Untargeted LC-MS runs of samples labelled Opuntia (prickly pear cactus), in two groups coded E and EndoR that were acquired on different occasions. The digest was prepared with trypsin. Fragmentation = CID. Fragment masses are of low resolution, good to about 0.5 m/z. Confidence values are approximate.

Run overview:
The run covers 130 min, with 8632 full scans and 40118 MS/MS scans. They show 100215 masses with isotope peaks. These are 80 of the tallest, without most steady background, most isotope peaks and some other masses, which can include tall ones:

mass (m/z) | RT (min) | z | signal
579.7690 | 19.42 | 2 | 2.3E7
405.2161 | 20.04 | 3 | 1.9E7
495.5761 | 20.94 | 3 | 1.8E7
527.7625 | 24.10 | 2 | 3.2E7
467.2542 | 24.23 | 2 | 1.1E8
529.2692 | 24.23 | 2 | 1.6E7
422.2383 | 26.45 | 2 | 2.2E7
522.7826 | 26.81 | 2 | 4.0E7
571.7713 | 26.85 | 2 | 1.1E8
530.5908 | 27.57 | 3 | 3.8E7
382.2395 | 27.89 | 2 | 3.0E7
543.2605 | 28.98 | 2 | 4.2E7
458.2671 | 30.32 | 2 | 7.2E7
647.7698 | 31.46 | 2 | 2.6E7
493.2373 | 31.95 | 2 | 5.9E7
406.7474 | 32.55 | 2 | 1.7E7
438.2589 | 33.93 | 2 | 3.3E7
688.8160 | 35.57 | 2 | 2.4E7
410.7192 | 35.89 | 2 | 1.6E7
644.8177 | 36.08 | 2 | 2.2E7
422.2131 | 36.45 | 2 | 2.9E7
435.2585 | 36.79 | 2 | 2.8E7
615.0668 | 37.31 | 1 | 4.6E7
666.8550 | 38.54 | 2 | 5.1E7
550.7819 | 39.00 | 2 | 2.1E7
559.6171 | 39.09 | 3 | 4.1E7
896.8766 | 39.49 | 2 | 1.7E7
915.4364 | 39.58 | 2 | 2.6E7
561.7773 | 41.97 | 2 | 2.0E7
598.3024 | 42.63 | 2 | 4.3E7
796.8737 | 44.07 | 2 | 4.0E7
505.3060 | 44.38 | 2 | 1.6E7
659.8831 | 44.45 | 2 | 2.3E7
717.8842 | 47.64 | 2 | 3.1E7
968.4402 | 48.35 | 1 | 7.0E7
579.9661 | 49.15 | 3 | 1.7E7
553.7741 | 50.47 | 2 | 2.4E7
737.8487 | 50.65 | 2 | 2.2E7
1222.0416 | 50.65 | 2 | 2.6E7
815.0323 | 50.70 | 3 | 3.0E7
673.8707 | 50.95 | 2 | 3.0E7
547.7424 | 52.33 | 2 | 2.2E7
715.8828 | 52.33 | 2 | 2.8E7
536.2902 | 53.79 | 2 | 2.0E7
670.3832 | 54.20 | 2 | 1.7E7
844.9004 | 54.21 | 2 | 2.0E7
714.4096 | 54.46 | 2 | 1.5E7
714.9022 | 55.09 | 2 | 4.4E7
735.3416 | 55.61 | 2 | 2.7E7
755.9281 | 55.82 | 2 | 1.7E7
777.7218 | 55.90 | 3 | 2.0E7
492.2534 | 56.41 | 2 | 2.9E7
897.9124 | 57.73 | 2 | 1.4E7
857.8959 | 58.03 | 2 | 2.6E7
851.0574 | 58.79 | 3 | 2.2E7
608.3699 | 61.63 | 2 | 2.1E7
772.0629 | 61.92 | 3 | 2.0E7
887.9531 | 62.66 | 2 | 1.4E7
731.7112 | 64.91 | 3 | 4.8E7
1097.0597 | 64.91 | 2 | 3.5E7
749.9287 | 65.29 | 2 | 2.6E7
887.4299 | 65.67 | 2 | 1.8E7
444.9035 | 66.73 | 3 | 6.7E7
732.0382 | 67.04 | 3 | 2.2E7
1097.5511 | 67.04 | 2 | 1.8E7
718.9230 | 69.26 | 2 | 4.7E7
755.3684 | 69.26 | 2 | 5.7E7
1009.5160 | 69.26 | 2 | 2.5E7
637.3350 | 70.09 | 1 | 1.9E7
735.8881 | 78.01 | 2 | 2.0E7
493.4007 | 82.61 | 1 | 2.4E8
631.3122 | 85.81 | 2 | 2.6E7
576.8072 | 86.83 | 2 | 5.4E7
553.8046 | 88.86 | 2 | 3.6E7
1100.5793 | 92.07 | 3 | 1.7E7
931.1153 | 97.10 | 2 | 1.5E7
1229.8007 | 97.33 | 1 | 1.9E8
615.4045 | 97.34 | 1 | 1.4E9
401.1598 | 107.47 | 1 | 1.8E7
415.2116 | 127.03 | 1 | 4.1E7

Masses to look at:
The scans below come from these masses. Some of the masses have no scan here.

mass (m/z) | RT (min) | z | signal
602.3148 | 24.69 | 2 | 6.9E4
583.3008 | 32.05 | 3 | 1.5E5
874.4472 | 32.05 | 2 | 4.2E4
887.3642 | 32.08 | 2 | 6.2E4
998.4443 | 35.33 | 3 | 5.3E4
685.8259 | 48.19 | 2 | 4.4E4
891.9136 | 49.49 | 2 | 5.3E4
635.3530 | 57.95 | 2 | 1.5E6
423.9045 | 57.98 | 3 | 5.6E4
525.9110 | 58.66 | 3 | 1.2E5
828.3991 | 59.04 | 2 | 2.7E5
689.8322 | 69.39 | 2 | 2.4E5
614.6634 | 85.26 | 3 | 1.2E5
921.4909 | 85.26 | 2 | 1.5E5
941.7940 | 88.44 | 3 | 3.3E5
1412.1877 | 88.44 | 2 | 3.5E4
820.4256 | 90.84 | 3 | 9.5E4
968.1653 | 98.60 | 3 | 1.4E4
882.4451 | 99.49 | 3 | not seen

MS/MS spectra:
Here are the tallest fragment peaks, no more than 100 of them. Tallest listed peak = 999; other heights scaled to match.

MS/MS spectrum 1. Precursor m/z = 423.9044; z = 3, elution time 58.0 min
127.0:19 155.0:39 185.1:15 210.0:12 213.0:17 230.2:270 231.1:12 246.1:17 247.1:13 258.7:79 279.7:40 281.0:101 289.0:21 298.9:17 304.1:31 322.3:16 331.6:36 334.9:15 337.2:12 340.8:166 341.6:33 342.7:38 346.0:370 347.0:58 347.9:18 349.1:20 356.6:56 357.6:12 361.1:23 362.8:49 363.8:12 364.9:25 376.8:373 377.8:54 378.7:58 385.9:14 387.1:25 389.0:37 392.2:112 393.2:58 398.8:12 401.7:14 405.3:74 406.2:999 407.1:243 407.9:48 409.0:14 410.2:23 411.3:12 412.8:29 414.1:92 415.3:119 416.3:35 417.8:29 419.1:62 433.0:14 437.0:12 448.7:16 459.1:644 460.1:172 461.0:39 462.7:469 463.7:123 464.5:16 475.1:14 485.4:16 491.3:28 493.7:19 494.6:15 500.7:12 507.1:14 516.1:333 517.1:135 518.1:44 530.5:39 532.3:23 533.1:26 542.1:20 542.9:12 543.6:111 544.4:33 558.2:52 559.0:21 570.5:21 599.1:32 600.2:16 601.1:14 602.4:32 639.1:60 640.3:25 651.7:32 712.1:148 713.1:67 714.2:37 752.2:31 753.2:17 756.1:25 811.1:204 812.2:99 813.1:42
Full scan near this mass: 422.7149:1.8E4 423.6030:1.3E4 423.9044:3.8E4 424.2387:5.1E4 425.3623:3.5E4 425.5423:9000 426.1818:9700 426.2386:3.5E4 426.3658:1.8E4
First choice: IPLDC[+57.0215]LVIGNR (0.99)
Fragment matches:
y4^2+ 230.2
y2 289.0
y3 346.0
b7^2+ 406.2
y4 459.1
y4 isotope 460.1
b8^2+ 462.7
y5 558.2
y5 isotope 559.0
b5 599.1
b5 isotope 600.2
b6 712.1
b6 isotope 713.1
b7 811.1
b7 isotope 812.2

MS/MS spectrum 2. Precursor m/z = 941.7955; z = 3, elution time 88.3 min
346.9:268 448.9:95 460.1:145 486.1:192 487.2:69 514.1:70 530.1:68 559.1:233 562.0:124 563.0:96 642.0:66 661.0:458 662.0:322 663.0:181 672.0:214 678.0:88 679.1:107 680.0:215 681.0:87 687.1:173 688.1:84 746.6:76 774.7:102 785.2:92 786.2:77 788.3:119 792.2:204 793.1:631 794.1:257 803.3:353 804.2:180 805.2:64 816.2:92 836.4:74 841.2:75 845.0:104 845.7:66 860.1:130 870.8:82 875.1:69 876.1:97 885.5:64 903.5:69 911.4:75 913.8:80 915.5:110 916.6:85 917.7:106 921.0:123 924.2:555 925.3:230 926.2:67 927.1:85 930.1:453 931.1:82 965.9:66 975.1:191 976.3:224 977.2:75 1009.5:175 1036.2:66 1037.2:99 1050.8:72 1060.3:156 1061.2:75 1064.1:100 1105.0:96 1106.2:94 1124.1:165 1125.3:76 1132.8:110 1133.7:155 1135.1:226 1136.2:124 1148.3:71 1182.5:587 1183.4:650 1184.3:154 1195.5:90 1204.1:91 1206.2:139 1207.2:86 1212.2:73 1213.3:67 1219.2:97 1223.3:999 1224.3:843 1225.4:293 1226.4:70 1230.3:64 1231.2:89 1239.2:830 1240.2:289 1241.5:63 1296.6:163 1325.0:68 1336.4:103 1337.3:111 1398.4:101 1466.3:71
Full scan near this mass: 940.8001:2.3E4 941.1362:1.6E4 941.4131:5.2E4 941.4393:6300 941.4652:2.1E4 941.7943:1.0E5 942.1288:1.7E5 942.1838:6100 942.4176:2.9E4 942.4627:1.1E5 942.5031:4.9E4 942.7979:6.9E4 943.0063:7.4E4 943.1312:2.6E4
First choice: TDAEGGFGSDVVATANILETSTQVIDGR (0.90)
Fragment matches:
y3 346.9
y4 460.1
y5 559.1
b7 678.0
y6 687.1
y6 isotope 688.1
b16^2+ 746.6
y7 788.3
b17^2+ 803.3
y16^2+ 845.0
b18^2+ 860.1
y8 875.1
b19^2+ 924.2
b20-18^2+ 965.9
b20^2+ 975.1
y9 976.3
y9 isotope 977.2
b11 1036.2
b23-18^2+ 1124.1
b23^2+ 1132.8
b24^2+ 1182.5
y24^2+ 1204.1
b13 1206.2
b13 isotope 1207.2
b25^2+ 1239.2
b26^2+ 1296.6
b27^2+ 1325.0

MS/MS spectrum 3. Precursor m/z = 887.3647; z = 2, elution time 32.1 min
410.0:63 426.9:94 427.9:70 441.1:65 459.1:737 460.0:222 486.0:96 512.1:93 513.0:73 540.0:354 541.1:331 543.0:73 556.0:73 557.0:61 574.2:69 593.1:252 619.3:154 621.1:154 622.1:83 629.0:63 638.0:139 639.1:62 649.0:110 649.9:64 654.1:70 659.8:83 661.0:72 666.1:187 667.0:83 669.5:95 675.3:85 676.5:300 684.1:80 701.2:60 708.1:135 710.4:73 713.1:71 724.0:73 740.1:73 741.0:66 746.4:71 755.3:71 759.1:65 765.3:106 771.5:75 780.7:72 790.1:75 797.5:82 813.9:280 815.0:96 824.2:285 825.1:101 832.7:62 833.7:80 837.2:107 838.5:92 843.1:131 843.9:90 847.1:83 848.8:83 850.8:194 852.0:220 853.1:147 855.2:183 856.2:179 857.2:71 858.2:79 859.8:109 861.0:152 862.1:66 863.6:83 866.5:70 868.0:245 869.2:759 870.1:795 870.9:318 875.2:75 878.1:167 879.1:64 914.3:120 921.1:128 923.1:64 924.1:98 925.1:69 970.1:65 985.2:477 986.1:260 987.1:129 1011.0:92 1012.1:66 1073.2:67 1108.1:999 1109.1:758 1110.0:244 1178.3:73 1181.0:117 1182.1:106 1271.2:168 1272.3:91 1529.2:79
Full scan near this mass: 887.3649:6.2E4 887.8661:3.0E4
First choice: FPSGNYPSSEDSESDR (0.99)
Fragment matches:
b5-17 486.0
y5 593.1
a6 638.0
b6-17 649.0
b6 666.1
b6 isotope 667.0
y6 708.1
y14^2+ 765.3
y15^2+ 813.9
y7 837.2
parent-18^2+ 878.1
y8 924.1
y8 isotope 925.1
y9 1011.0
y9 isotope 1012.1
y10 1108.1
y10 isotope 1109.1
y11 1271.2
y11 isotope 1272.3

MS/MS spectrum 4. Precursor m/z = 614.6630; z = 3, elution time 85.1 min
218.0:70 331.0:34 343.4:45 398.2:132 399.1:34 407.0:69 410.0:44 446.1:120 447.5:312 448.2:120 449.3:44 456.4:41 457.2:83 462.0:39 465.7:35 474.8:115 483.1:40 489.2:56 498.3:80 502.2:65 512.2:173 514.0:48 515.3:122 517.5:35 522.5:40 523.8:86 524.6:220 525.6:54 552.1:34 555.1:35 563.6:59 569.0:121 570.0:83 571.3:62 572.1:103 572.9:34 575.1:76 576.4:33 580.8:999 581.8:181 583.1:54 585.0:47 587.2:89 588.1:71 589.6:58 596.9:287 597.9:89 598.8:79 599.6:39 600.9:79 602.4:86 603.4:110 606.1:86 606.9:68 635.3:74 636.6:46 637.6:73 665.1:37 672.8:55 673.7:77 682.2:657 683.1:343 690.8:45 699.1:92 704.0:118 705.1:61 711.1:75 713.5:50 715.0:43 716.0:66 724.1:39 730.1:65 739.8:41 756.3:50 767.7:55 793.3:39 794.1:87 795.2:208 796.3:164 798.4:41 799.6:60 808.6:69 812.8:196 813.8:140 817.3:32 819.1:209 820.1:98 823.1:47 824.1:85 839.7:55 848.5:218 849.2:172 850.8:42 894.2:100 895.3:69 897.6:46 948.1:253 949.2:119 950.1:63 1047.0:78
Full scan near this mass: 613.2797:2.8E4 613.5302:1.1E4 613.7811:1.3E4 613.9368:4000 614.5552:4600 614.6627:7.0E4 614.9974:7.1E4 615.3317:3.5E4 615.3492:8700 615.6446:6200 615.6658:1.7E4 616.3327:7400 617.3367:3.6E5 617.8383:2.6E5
First choice: VGEVIAILVEDEEDIAK (0.99)
Fragment matches:
y2 218.0
y3 331.0
b8^2+ 398.2
y4 446.1
b9^2+ 447.5
y8^2+ 474.8
b10^2+ 512.2
b6 569.0
y5 575.1
y10^2+ 580.8
b7 682.2
b7 isotope 683.1
b13^2+ 699.1
y6 704.0
y6 isotope 705.1
b8 795.2
b15^2+ 812.8
y7 819.1
y7 isotope 820.1
b16^2+ 848.5
b9 894.2
b9 isotope 895.3
y8 948.1
y8 isotope 949.2

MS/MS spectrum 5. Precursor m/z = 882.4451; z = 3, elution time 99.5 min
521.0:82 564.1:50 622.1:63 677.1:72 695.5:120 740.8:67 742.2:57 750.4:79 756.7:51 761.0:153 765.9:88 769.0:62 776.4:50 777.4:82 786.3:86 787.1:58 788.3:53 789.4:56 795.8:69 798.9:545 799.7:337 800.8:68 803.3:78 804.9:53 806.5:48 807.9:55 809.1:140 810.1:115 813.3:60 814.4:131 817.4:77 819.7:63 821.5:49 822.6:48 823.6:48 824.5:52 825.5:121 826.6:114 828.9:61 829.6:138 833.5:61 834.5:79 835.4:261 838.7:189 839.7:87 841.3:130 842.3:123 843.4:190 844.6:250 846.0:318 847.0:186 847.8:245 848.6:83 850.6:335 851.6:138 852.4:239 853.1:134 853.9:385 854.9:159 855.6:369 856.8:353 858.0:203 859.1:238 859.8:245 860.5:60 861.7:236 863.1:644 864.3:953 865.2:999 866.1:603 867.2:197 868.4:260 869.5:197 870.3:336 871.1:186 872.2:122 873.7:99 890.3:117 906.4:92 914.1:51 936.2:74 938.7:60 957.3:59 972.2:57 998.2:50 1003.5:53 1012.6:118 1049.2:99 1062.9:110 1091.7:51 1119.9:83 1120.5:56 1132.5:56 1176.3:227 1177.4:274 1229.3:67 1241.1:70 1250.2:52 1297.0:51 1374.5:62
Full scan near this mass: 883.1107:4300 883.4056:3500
First choice: NSGMADGGPVAANINNLLAGWTQVFK (0.90)
Fragment matches:
b17^2+ 798.9
b18^2+ 855.6
y7 865.2
y7 isotope 866.1
b10-18 868.4
b11 957.3
b21^2+ 1012.6
b22^2+ 1062.9
b25^2+ 1250.2

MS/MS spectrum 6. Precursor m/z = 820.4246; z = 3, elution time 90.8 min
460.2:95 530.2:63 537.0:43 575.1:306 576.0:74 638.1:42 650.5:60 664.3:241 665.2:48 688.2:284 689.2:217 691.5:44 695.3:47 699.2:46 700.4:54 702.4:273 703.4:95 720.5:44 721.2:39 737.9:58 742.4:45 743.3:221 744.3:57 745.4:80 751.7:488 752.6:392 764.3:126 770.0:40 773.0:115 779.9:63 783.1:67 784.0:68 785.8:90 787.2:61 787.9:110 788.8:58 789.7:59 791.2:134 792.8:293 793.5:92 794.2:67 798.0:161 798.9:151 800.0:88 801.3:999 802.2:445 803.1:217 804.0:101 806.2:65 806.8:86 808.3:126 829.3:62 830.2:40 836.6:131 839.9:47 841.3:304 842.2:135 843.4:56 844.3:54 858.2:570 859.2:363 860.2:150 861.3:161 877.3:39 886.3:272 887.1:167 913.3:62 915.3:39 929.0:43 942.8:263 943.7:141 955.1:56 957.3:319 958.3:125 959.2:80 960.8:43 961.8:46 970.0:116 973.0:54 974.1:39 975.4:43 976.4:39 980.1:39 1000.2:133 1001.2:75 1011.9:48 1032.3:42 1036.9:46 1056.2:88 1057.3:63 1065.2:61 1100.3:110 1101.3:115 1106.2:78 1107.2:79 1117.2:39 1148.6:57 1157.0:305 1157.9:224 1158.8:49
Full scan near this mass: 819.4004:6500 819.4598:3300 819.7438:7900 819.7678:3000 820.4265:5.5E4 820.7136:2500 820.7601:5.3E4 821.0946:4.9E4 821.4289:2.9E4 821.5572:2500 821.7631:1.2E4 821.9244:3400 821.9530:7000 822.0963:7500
First choice: EAMDKGELVSDDLVVGIIDEALK (0.98)
Fragment matches:
y4 460.2
y5 or b5 575.1
y6 688.2
b13^2+ 702.4
b14^2+ 751.7
y15^2+ 793.5
y7 801.3
y7 isotope 802.2
y8 858.2
y8 isotope 859.2
b17^2+ 886.3
b18^2+ or y18^2+ 942.8
y9 957.3
y9 isotope 958.3
b21^2+ 1100.3
b22^2+ 1157.0

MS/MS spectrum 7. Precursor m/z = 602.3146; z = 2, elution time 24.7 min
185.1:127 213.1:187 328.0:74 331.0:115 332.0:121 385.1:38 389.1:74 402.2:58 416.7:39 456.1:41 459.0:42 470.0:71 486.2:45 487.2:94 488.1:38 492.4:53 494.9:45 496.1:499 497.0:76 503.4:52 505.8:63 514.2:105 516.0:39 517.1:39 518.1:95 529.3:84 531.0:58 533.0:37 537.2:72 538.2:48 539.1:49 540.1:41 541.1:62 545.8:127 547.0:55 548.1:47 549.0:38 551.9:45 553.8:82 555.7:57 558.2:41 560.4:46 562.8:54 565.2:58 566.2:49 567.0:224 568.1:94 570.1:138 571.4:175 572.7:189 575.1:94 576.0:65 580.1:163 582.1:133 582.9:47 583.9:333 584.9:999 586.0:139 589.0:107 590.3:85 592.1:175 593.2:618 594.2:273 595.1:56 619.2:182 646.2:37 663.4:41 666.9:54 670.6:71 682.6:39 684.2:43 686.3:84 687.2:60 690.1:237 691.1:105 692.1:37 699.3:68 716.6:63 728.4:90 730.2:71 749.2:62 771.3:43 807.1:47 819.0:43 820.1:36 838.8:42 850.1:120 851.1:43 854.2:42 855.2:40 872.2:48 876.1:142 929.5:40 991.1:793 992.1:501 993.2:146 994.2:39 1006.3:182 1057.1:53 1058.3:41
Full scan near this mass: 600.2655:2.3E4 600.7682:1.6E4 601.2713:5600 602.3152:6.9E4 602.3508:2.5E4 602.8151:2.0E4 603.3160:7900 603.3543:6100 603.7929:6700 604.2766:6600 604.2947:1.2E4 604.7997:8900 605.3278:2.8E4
First choice: LVN[+0.9840]GEATSVGQK (0.99)
Fragment matches:
a2 185.1
b2 213.1
b3 328.0
y3 332.0
b4 385.1
y10^2+ or b5-18 496.1
b5 514.2
y5 518.1
y11^2+ 545.8
b6-18 567.0
b6-18 isotope 568.1
b6 584.9
b6 isotope 586.0
parent-18^2+ 593.2
y6 619.2
b7 686.3
y7 690.1
y7 isotope 691.1
b9-18 854.2
b9 872.2
y9 876.1
y10 991.1
y10 isotope 992.1

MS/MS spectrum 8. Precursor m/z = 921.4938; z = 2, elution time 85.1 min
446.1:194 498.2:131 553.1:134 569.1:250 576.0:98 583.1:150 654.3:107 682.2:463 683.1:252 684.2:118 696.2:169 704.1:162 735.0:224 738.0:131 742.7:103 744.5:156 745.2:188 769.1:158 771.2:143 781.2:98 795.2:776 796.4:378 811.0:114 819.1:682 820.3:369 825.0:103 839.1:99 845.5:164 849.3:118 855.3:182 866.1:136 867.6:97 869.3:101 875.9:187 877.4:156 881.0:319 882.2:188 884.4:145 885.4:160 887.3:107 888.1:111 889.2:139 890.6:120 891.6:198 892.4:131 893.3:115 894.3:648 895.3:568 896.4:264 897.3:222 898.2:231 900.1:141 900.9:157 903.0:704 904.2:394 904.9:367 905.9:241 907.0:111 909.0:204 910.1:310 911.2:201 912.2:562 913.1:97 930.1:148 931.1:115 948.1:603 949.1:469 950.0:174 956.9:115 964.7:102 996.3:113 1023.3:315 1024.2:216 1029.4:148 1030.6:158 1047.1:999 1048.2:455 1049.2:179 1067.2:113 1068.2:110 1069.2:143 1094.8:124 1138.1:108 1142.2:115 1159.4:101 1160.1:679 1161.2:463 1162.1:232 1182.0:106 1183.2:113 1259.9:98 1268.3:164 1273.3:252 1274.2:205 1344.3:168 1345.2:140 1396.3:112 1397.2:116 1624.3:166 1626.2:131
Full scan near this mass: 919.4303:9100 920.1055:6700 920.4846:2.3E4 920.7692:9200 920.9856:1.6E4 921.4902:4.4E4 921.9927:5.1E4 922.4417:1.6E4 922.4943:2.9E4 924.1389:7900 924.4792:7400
The same neutral mass as scan 4, at another charge and at about the same time. Shared peaks include that scan's b6, b7, b8, b9, y4, y6, y7 and y8.
First choice: VGEVIAILVEDEEDIAK (0.99)
Fragment matches:
y4 446.1
b5 498.2
b6 569.1
b7 682.2
b7 isotope 683.1
y6 704.1
b8 795.2
b8 isotope 796.4
y7 819.1
b9 894.3
parent-18^2+ 912.2
y8 948.1
y8 isotope 949.1
b10 1023.3
b10 isotope 1024.2
y9 1047.1
y9 isotope 1048.2
y10 1160.1
y10 isotope 1161.2
y11 1273.3
y11 isotope 1274.2
y12 1344.3
y12 isotope 1345.2
b13 1396.3
b13 isotope 1397.2

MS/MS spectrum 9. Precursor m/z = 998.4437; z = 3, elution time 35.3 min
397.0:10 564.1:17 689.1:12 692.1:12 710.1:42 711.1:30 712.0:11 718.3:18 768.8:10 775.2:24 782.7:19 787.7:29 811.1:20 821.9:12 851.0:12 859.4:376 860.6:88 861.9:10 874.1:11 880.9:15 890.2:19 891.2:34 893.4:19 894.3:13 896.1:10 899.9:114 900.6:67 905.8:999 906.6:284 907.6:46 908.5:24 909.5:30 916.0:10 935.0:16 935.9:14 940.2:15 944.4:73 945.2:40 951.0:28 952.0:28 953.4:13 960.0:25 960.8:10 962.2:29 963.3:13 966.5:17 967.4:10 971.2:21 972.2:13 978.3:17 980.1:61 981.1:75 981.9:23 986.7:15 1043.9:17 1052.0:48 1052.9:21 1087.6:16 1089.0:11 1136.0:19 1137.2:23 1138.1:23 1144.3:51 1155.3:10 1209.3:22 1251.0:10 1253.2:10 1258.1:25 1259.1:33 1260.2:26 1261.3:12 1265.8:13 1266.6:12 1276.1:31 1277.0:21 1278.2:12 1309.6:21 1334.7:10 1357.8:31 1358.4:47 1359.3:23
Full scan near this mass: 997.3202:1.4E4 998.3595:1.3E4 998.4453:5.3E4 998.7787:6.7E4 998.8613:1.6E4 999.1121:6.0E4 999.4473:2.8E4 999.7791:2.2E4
First choice: DYPSNENANTGLPANQGEEGEGGKPYER (0.99)
Fragment matches:
y15^2+ 811.1
y16^2+ 859.4
b8 891.2
y26-18^3+ 899.9
y26^3+ 905.8
y18^2+ 944.4
y20^2+ 1052.0
y23^2+ 1209.3
y25^2+ 1309.6
y26^2+ 1358.4

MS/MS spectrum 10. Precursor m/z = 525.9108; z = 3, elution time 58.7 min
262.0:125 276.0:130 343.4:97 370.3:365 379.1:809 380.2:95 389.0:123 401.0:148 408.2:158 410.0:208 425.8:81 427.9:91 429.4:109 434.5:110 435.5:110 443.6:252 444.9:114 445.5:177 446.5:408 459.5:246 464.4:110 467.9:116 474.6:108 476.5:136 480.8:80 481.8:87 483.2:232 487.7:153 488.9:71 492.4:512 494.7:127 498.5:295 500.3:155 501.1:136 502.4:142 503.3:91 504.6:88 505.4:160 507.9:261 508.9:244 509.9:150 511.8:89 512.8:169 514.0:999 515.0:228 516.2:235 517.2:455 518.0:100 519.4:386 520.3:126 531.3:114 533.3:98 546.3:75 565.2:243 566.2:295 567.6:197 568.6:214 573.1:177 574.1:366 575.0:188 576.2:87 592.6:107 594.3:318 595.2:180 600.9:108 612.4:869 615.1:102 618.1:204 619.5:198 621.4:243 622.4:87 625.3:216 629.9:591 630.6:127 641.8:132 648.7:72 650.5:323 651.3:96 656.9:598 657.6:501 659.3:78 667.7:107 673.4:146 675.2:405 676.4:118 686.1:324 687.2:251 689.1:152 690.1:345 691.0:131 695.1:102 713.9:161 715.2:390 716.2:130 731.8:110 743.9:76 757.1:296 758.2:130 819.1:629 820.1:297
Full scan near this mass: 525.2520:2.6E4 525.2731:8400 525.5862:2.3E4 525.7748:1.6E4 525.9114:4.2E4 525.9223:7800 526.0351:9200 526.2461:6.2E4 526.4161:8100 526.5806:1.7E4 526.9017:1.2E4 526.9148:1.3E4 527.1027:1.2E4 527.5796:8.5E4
First choice: EGQEELAEDWLEK (0.65); else EGQEEIAEDWLEK (0.25)
Fragment matches (best match):
y2 276.0
b7^2+ 379.1
y3 389.0
y6^2+ 410.0
b8^2+ 443.6
b5 573.1
b10^2+ 594.3
b11^2+ 650.5
b6 686.1
y5 690.1
y5 isotope 691.0
y11^2+ 695.1
b12^2+ 715.2
b7 757.1
b7 isotope 758.2
y6 819.1
y6 isotope 820.1

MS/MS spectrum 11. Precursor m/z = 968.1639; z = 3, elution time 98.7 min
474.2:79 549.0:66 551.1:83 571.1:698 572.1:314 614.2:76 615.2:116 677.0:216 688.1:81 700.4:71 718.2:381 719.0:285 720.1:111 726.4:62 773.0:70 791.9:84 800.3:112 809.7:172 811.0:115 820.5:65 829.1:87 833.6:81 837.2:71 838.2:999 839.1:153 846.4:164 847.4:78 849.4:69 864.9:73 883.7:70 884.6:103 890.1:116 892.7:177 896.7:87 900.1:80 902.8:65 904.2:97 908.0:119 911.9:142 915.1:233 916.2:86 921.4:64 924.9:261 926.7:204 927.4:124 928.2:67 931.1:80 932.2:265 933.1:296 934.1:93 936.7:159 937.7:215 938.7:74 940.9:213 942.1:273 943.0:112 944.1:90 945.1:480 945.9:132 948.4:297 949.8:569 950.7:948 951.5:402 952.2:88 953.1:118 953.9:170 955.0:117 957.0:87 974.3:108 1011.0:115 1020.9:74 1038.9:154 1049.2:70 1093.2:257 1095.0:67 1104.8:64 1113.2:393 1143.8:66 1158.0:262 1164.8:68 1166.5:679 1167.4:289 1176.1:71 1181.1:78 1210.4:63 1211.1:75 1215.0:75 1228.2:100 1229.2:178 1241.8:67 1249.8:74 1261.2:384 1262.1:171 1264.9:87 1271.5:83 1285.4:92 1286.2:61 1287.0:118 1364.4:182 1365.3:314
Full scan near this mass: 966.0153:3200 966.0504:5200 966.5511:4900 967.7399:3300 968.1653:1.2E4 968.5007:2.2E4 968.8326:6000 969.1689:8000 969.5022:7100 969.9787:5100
First choice: TATGVLGDLADTLGPSAGSMIQQFPLWR (0.90)
Fragment matches:
y3 474.2
y4 571.1
y4 isotope 572.1
y5-18 700.4
y5 718.2
b16-18^2+ 726.4
y14^2+ 809.7
y15^2+ 838.2
y6 846.4
y6 isotope 847.4
y17^2+ 945.1
b23^2+ 1093.2
b24^2+ 1166.5
y24^2+ 1287.0

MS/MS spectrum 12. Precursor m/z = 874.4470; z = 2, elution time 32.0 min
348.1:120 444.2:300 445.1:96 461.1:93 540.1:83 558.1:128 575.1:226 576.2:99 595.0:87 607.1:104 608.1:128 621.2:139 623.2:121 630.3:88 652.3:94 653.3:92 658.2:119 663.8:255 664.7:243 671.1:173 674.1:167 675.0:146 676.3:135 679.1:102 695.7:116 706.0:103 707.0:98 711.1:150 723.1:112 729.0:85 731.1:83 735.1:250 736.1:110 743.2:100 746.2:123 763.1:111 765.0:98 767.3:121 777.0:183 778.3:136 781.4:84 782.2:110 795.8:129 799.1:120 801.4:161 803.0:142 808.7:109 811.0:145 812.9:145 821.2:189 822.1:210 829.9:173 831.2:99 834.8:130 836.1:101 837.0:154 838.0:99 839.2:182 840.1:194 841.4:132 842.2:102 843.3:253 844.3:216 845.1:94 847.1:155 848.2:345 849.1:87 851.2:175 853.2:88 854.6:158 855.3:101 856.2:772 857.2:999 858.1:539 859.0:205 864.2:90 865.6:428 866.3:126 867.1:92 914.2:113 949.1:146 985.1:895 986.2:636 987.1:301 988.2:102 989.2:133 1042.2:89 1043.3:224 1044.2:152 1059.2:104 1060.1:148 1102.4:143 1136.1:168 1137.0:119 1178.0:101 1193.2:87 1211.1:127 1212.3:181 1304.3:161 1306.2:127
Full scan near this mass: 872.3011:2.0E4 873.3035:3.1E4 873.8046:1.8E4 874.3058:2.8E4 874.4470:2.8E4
First choice: KNIESVQGADVYPAEK (0.98)
Fragment matches:
y4 444.2
y4 isotope 445.1
y5 607.1
b6 671.1
y6 706.0
b7-17 782.2
b7 799.1
y7 821.2
b8 856.2
parent-18^2+ 865.6

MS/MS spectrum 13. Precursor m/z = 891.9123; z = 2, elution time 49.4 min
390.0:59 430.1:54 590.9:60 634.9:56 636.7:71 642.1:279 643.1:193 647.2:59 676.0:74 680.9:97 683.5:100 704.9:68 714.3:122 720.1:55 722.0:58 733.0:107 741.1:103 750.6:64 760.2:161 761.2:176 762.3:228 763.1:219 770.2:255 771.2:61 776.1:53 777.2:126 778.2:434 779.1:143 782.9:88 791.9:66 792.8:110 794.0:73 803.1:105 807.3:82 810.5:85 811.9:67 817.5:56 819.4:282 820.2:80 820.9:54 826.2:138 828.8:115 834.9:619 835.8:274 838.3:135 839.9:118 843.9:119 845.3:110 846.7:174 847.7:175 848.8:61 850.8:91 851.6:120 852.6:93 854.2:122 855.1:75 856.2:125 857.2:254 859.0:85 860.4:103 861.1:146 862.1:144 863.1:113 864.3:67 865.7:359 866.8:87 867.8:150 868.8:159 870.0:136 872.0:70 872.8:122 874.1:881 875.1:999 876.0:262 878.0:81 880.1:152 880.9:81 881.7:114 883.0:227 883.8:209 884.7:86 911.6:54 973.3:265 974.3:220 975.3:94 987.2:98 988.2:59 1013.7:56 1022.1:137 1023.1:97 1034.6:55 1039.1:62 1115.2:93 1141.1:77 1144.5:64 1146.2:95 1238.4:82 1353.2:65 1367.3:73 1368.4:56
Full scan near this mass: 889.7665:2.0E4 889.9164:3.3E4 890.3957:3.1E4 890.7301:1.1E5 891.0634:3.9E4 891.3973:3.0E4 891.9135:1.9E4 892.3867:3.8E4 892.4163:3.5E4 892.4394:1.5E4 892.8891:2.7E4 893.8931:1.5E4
First choice: SLC[+57.0215]YLM[+15.9949]NDQPDAALR (0.90)
Fragment matches:
y13^2+ 791.9
parent-18^2+ 883.0
b10 1238.4

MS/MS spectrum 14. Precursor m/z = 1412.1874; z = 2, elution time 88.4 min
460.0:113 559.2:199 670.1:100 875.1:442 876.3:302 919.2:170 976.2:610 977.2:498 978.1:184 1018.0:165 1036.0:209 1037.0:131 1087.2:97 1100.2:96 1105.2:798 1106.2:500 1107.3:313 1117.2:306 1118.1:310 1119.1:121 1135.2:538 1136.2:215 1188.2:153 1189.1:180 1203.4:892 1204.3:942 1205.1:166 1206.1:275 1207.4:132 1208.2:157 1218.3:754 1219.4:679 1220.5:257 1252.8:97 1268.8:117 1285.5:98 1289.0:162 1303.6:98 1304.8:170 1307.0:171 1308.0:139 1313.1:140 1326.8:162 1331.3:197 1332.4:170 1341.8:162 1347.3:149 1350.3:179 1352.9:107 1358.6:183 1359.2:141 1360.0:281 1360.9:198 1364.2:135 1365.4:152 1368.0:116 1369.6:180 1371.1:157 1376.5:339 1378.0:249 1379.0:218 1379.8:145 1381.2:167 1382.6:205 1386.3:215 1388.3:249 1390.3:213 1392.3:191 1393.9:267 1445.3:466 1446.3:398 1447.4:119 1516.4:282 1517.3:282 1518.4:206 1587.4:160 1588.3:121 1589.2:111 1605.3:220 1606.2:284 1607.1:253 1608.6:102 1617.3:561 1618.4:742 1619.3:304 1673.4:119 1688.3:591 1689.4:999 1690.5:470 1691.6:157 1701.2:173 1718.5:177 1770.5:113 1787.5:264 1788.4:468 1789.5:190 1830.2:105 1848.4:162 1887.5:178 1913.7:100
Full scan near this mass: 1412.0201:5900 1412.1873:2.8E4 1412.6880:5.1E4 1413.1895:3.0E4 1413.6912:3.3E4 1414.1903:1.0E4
Same neutral mass as scan 2, at another charge and at about the same time. Shared peaks include scan 2's b11, b13, y4, y8, y9 and y24^2+.
First choice: TDAEGGFGSDVVATANILETSTQVIDGR (0.99)
Fragment matches:
y4 460.0
y6-17 670.1
y8 875.1
y8 isotope 876.3
b10-18 919.2
y9 976.2
b11-18 1018.0
b11 1036.0
b11 isotope 1037.0
y10-18 1087.2
y10 1105.2
y10 isotope 1106.2
b12-18 1117.2
b12 1135.2
b12 isotope 1136.2
b13-18 1188.2
y24^2+ 1204.3
b13 1206.1
y11 1218.3
y11 isotope 1219.4
y12 1331.3
y12 isotope 1332.4
y13 1445.3
y13 isotope 1446.3
y14 1516.4
y14 isotope 1517.3
b17-18 1587.4
b17-18 isotope 1588.3
b17 1605.3
y15 1617.3
b18 1718.5
y17 1787.5

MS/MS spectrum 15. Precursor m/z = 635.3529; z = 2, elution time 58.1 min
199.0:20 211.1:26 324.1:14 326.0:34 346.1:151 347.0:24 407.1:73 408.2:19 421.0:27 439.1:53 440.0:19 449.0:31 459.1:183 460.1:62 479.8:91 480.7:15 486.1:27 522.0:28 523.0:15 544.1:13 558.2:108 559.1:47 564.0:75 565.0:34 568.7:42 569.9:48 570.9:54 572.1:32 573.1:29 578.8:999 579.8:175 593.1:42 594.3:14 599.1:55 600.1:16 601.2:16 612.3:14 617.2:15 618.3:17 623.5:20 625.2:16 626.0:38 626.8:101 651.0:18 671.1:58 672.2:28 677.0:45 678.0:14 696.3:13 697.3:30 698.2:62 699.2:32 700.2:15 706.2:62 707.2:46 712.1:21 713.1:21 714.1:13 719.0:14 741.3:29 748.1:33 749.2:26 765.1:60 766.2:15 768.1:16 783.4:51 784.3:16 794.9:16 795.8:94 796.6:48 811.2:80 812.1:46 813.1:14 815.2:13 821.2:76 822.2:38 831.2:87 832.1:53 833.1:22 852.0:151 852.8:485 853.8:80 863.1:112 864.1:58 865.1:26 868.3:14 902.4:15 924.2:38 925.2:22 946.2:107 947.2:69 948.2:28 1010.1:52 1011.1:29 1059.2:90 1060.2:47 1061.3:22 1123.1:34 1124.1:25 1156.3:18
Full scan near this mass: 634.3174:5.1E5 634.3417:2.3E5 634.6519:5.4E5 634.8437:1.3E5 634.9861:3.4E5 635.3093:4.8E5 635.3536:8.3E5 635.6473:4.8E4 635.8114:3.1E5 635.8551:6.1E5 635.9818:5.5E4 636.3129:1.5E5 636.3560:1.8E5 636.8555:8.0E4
The same neutral mass as scan 1, at another charge and at about the same time. The peaks in common include that scan's b5, b6, b7, y3, y4 and y5.
First choice: IPLDC[+57.0215]LVIGNR (0.99)
Fragment matches:
b2 211.1
y3 346.1
b4-18 421.0
b4 439.1
b4 isotope 440.0
y4 459.1
y4 isotope 460.1
y5 558.2
y5 isotope 559.1
y10^2+ 578.8
b5 599.1
b5 isotope 600.1
y6 671.1
y6 isotope 672.2
b6 712.1
b7 811.2
b7 isotope 812.1
y7 831.2
y7 isotope 832.1
b8 924.2
b8 isotope 925.2
y8 946.2
y8 isotope 947.2
y9 1059.2
y9 isotope 1060.2

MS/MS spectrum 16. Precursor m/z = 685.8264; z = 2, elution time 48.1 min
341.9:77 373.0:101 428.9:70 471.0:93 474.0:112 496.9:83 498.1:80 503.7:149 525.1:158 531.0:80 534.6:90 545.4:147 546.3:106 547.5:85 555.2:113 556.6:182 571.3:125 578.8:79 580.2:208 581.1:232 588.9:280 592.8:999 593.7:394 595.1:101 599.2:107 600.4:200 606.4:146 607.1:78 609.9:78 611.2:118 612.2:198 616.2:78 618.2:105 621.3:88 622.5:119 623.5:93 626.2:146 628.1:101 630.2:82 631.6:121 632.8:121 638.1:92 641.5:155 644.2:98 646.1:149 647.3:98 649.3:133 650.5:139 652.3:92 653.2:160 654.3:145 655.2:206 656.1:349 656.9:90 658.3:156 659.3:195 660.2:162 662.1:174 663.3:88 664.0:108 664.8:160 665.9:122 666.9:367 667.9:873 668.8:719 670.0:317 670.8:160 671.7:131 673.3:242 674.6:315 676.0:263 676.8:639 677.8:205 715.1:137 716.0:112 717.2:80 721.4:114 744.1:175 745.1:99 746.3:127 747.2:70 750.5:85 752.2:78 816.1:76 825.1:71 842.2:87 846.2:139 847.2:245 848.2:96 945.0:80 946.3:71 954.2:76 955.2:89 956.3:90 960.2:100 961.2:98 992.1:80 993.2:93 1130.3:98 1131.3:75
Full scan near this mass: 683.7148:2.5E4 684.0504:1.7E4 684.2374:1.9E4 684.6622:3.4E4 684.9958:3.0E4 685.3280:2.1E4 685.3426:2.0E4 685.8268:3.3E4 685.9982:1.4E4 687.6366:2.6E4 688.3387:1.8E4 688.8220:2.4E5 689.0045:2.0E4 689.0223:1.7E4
First choice: GEPAAVMSNYGFK (0.30); else something else (0.70)
Fragment matches:
y11^2+ 592.8
y5 628.1
b7 656.1
b7 isotope 656.9
parent-18^2+ 676.8

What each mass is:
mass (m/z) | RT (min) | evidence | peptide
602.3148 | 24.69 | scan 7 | LVN[+0.9840]GEATSVGQK
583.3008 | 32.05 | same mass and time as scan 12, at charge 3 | KNIESVQGADVYPAEK
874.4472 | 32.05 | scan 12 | KNIESVQGADVYPAEK
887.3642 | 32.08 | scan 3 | FPSGNYPSSEDSESDR
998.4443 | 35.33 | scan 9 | DYPSNENANTGLPANQGEEGEGGKPYER
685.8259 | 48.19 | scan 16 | GEPAAVMSNYGFK (only a guess)
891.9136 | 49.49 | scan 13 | SLC[+57.0215]YLM[+15.9949]NDQPDAALR
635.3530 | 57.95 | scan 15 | IPLDC[+57.0215]LVIGNR
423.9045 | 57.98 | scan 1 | IPLDC[+57.0215]LVIGNR
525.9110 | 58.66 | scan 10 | EGQEELAEDWLEK (I or L uncertain)
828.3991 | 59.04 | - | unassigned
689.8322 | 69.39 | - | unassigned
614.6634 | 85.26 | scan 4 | VGEVIAILVEDEEDIAK
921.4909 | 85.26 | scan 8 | VGEVIAILVEDEEDIAK
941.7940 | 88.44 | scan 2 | TDAEGGFGSDVVATANILETSTQVIDGR
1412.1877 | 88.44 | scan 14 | TDAEGGFGSDVVATANILETSTQVIDGR
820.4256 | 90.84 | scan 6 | EAMDKGELVSDDLVVGIIDEALK
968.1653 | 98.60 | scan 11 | TATGVLGDLADTLGPSAGSMIQQFPLWR
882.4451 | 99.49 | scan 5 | NSGMADGGPVAANINNLLAGWTQVFK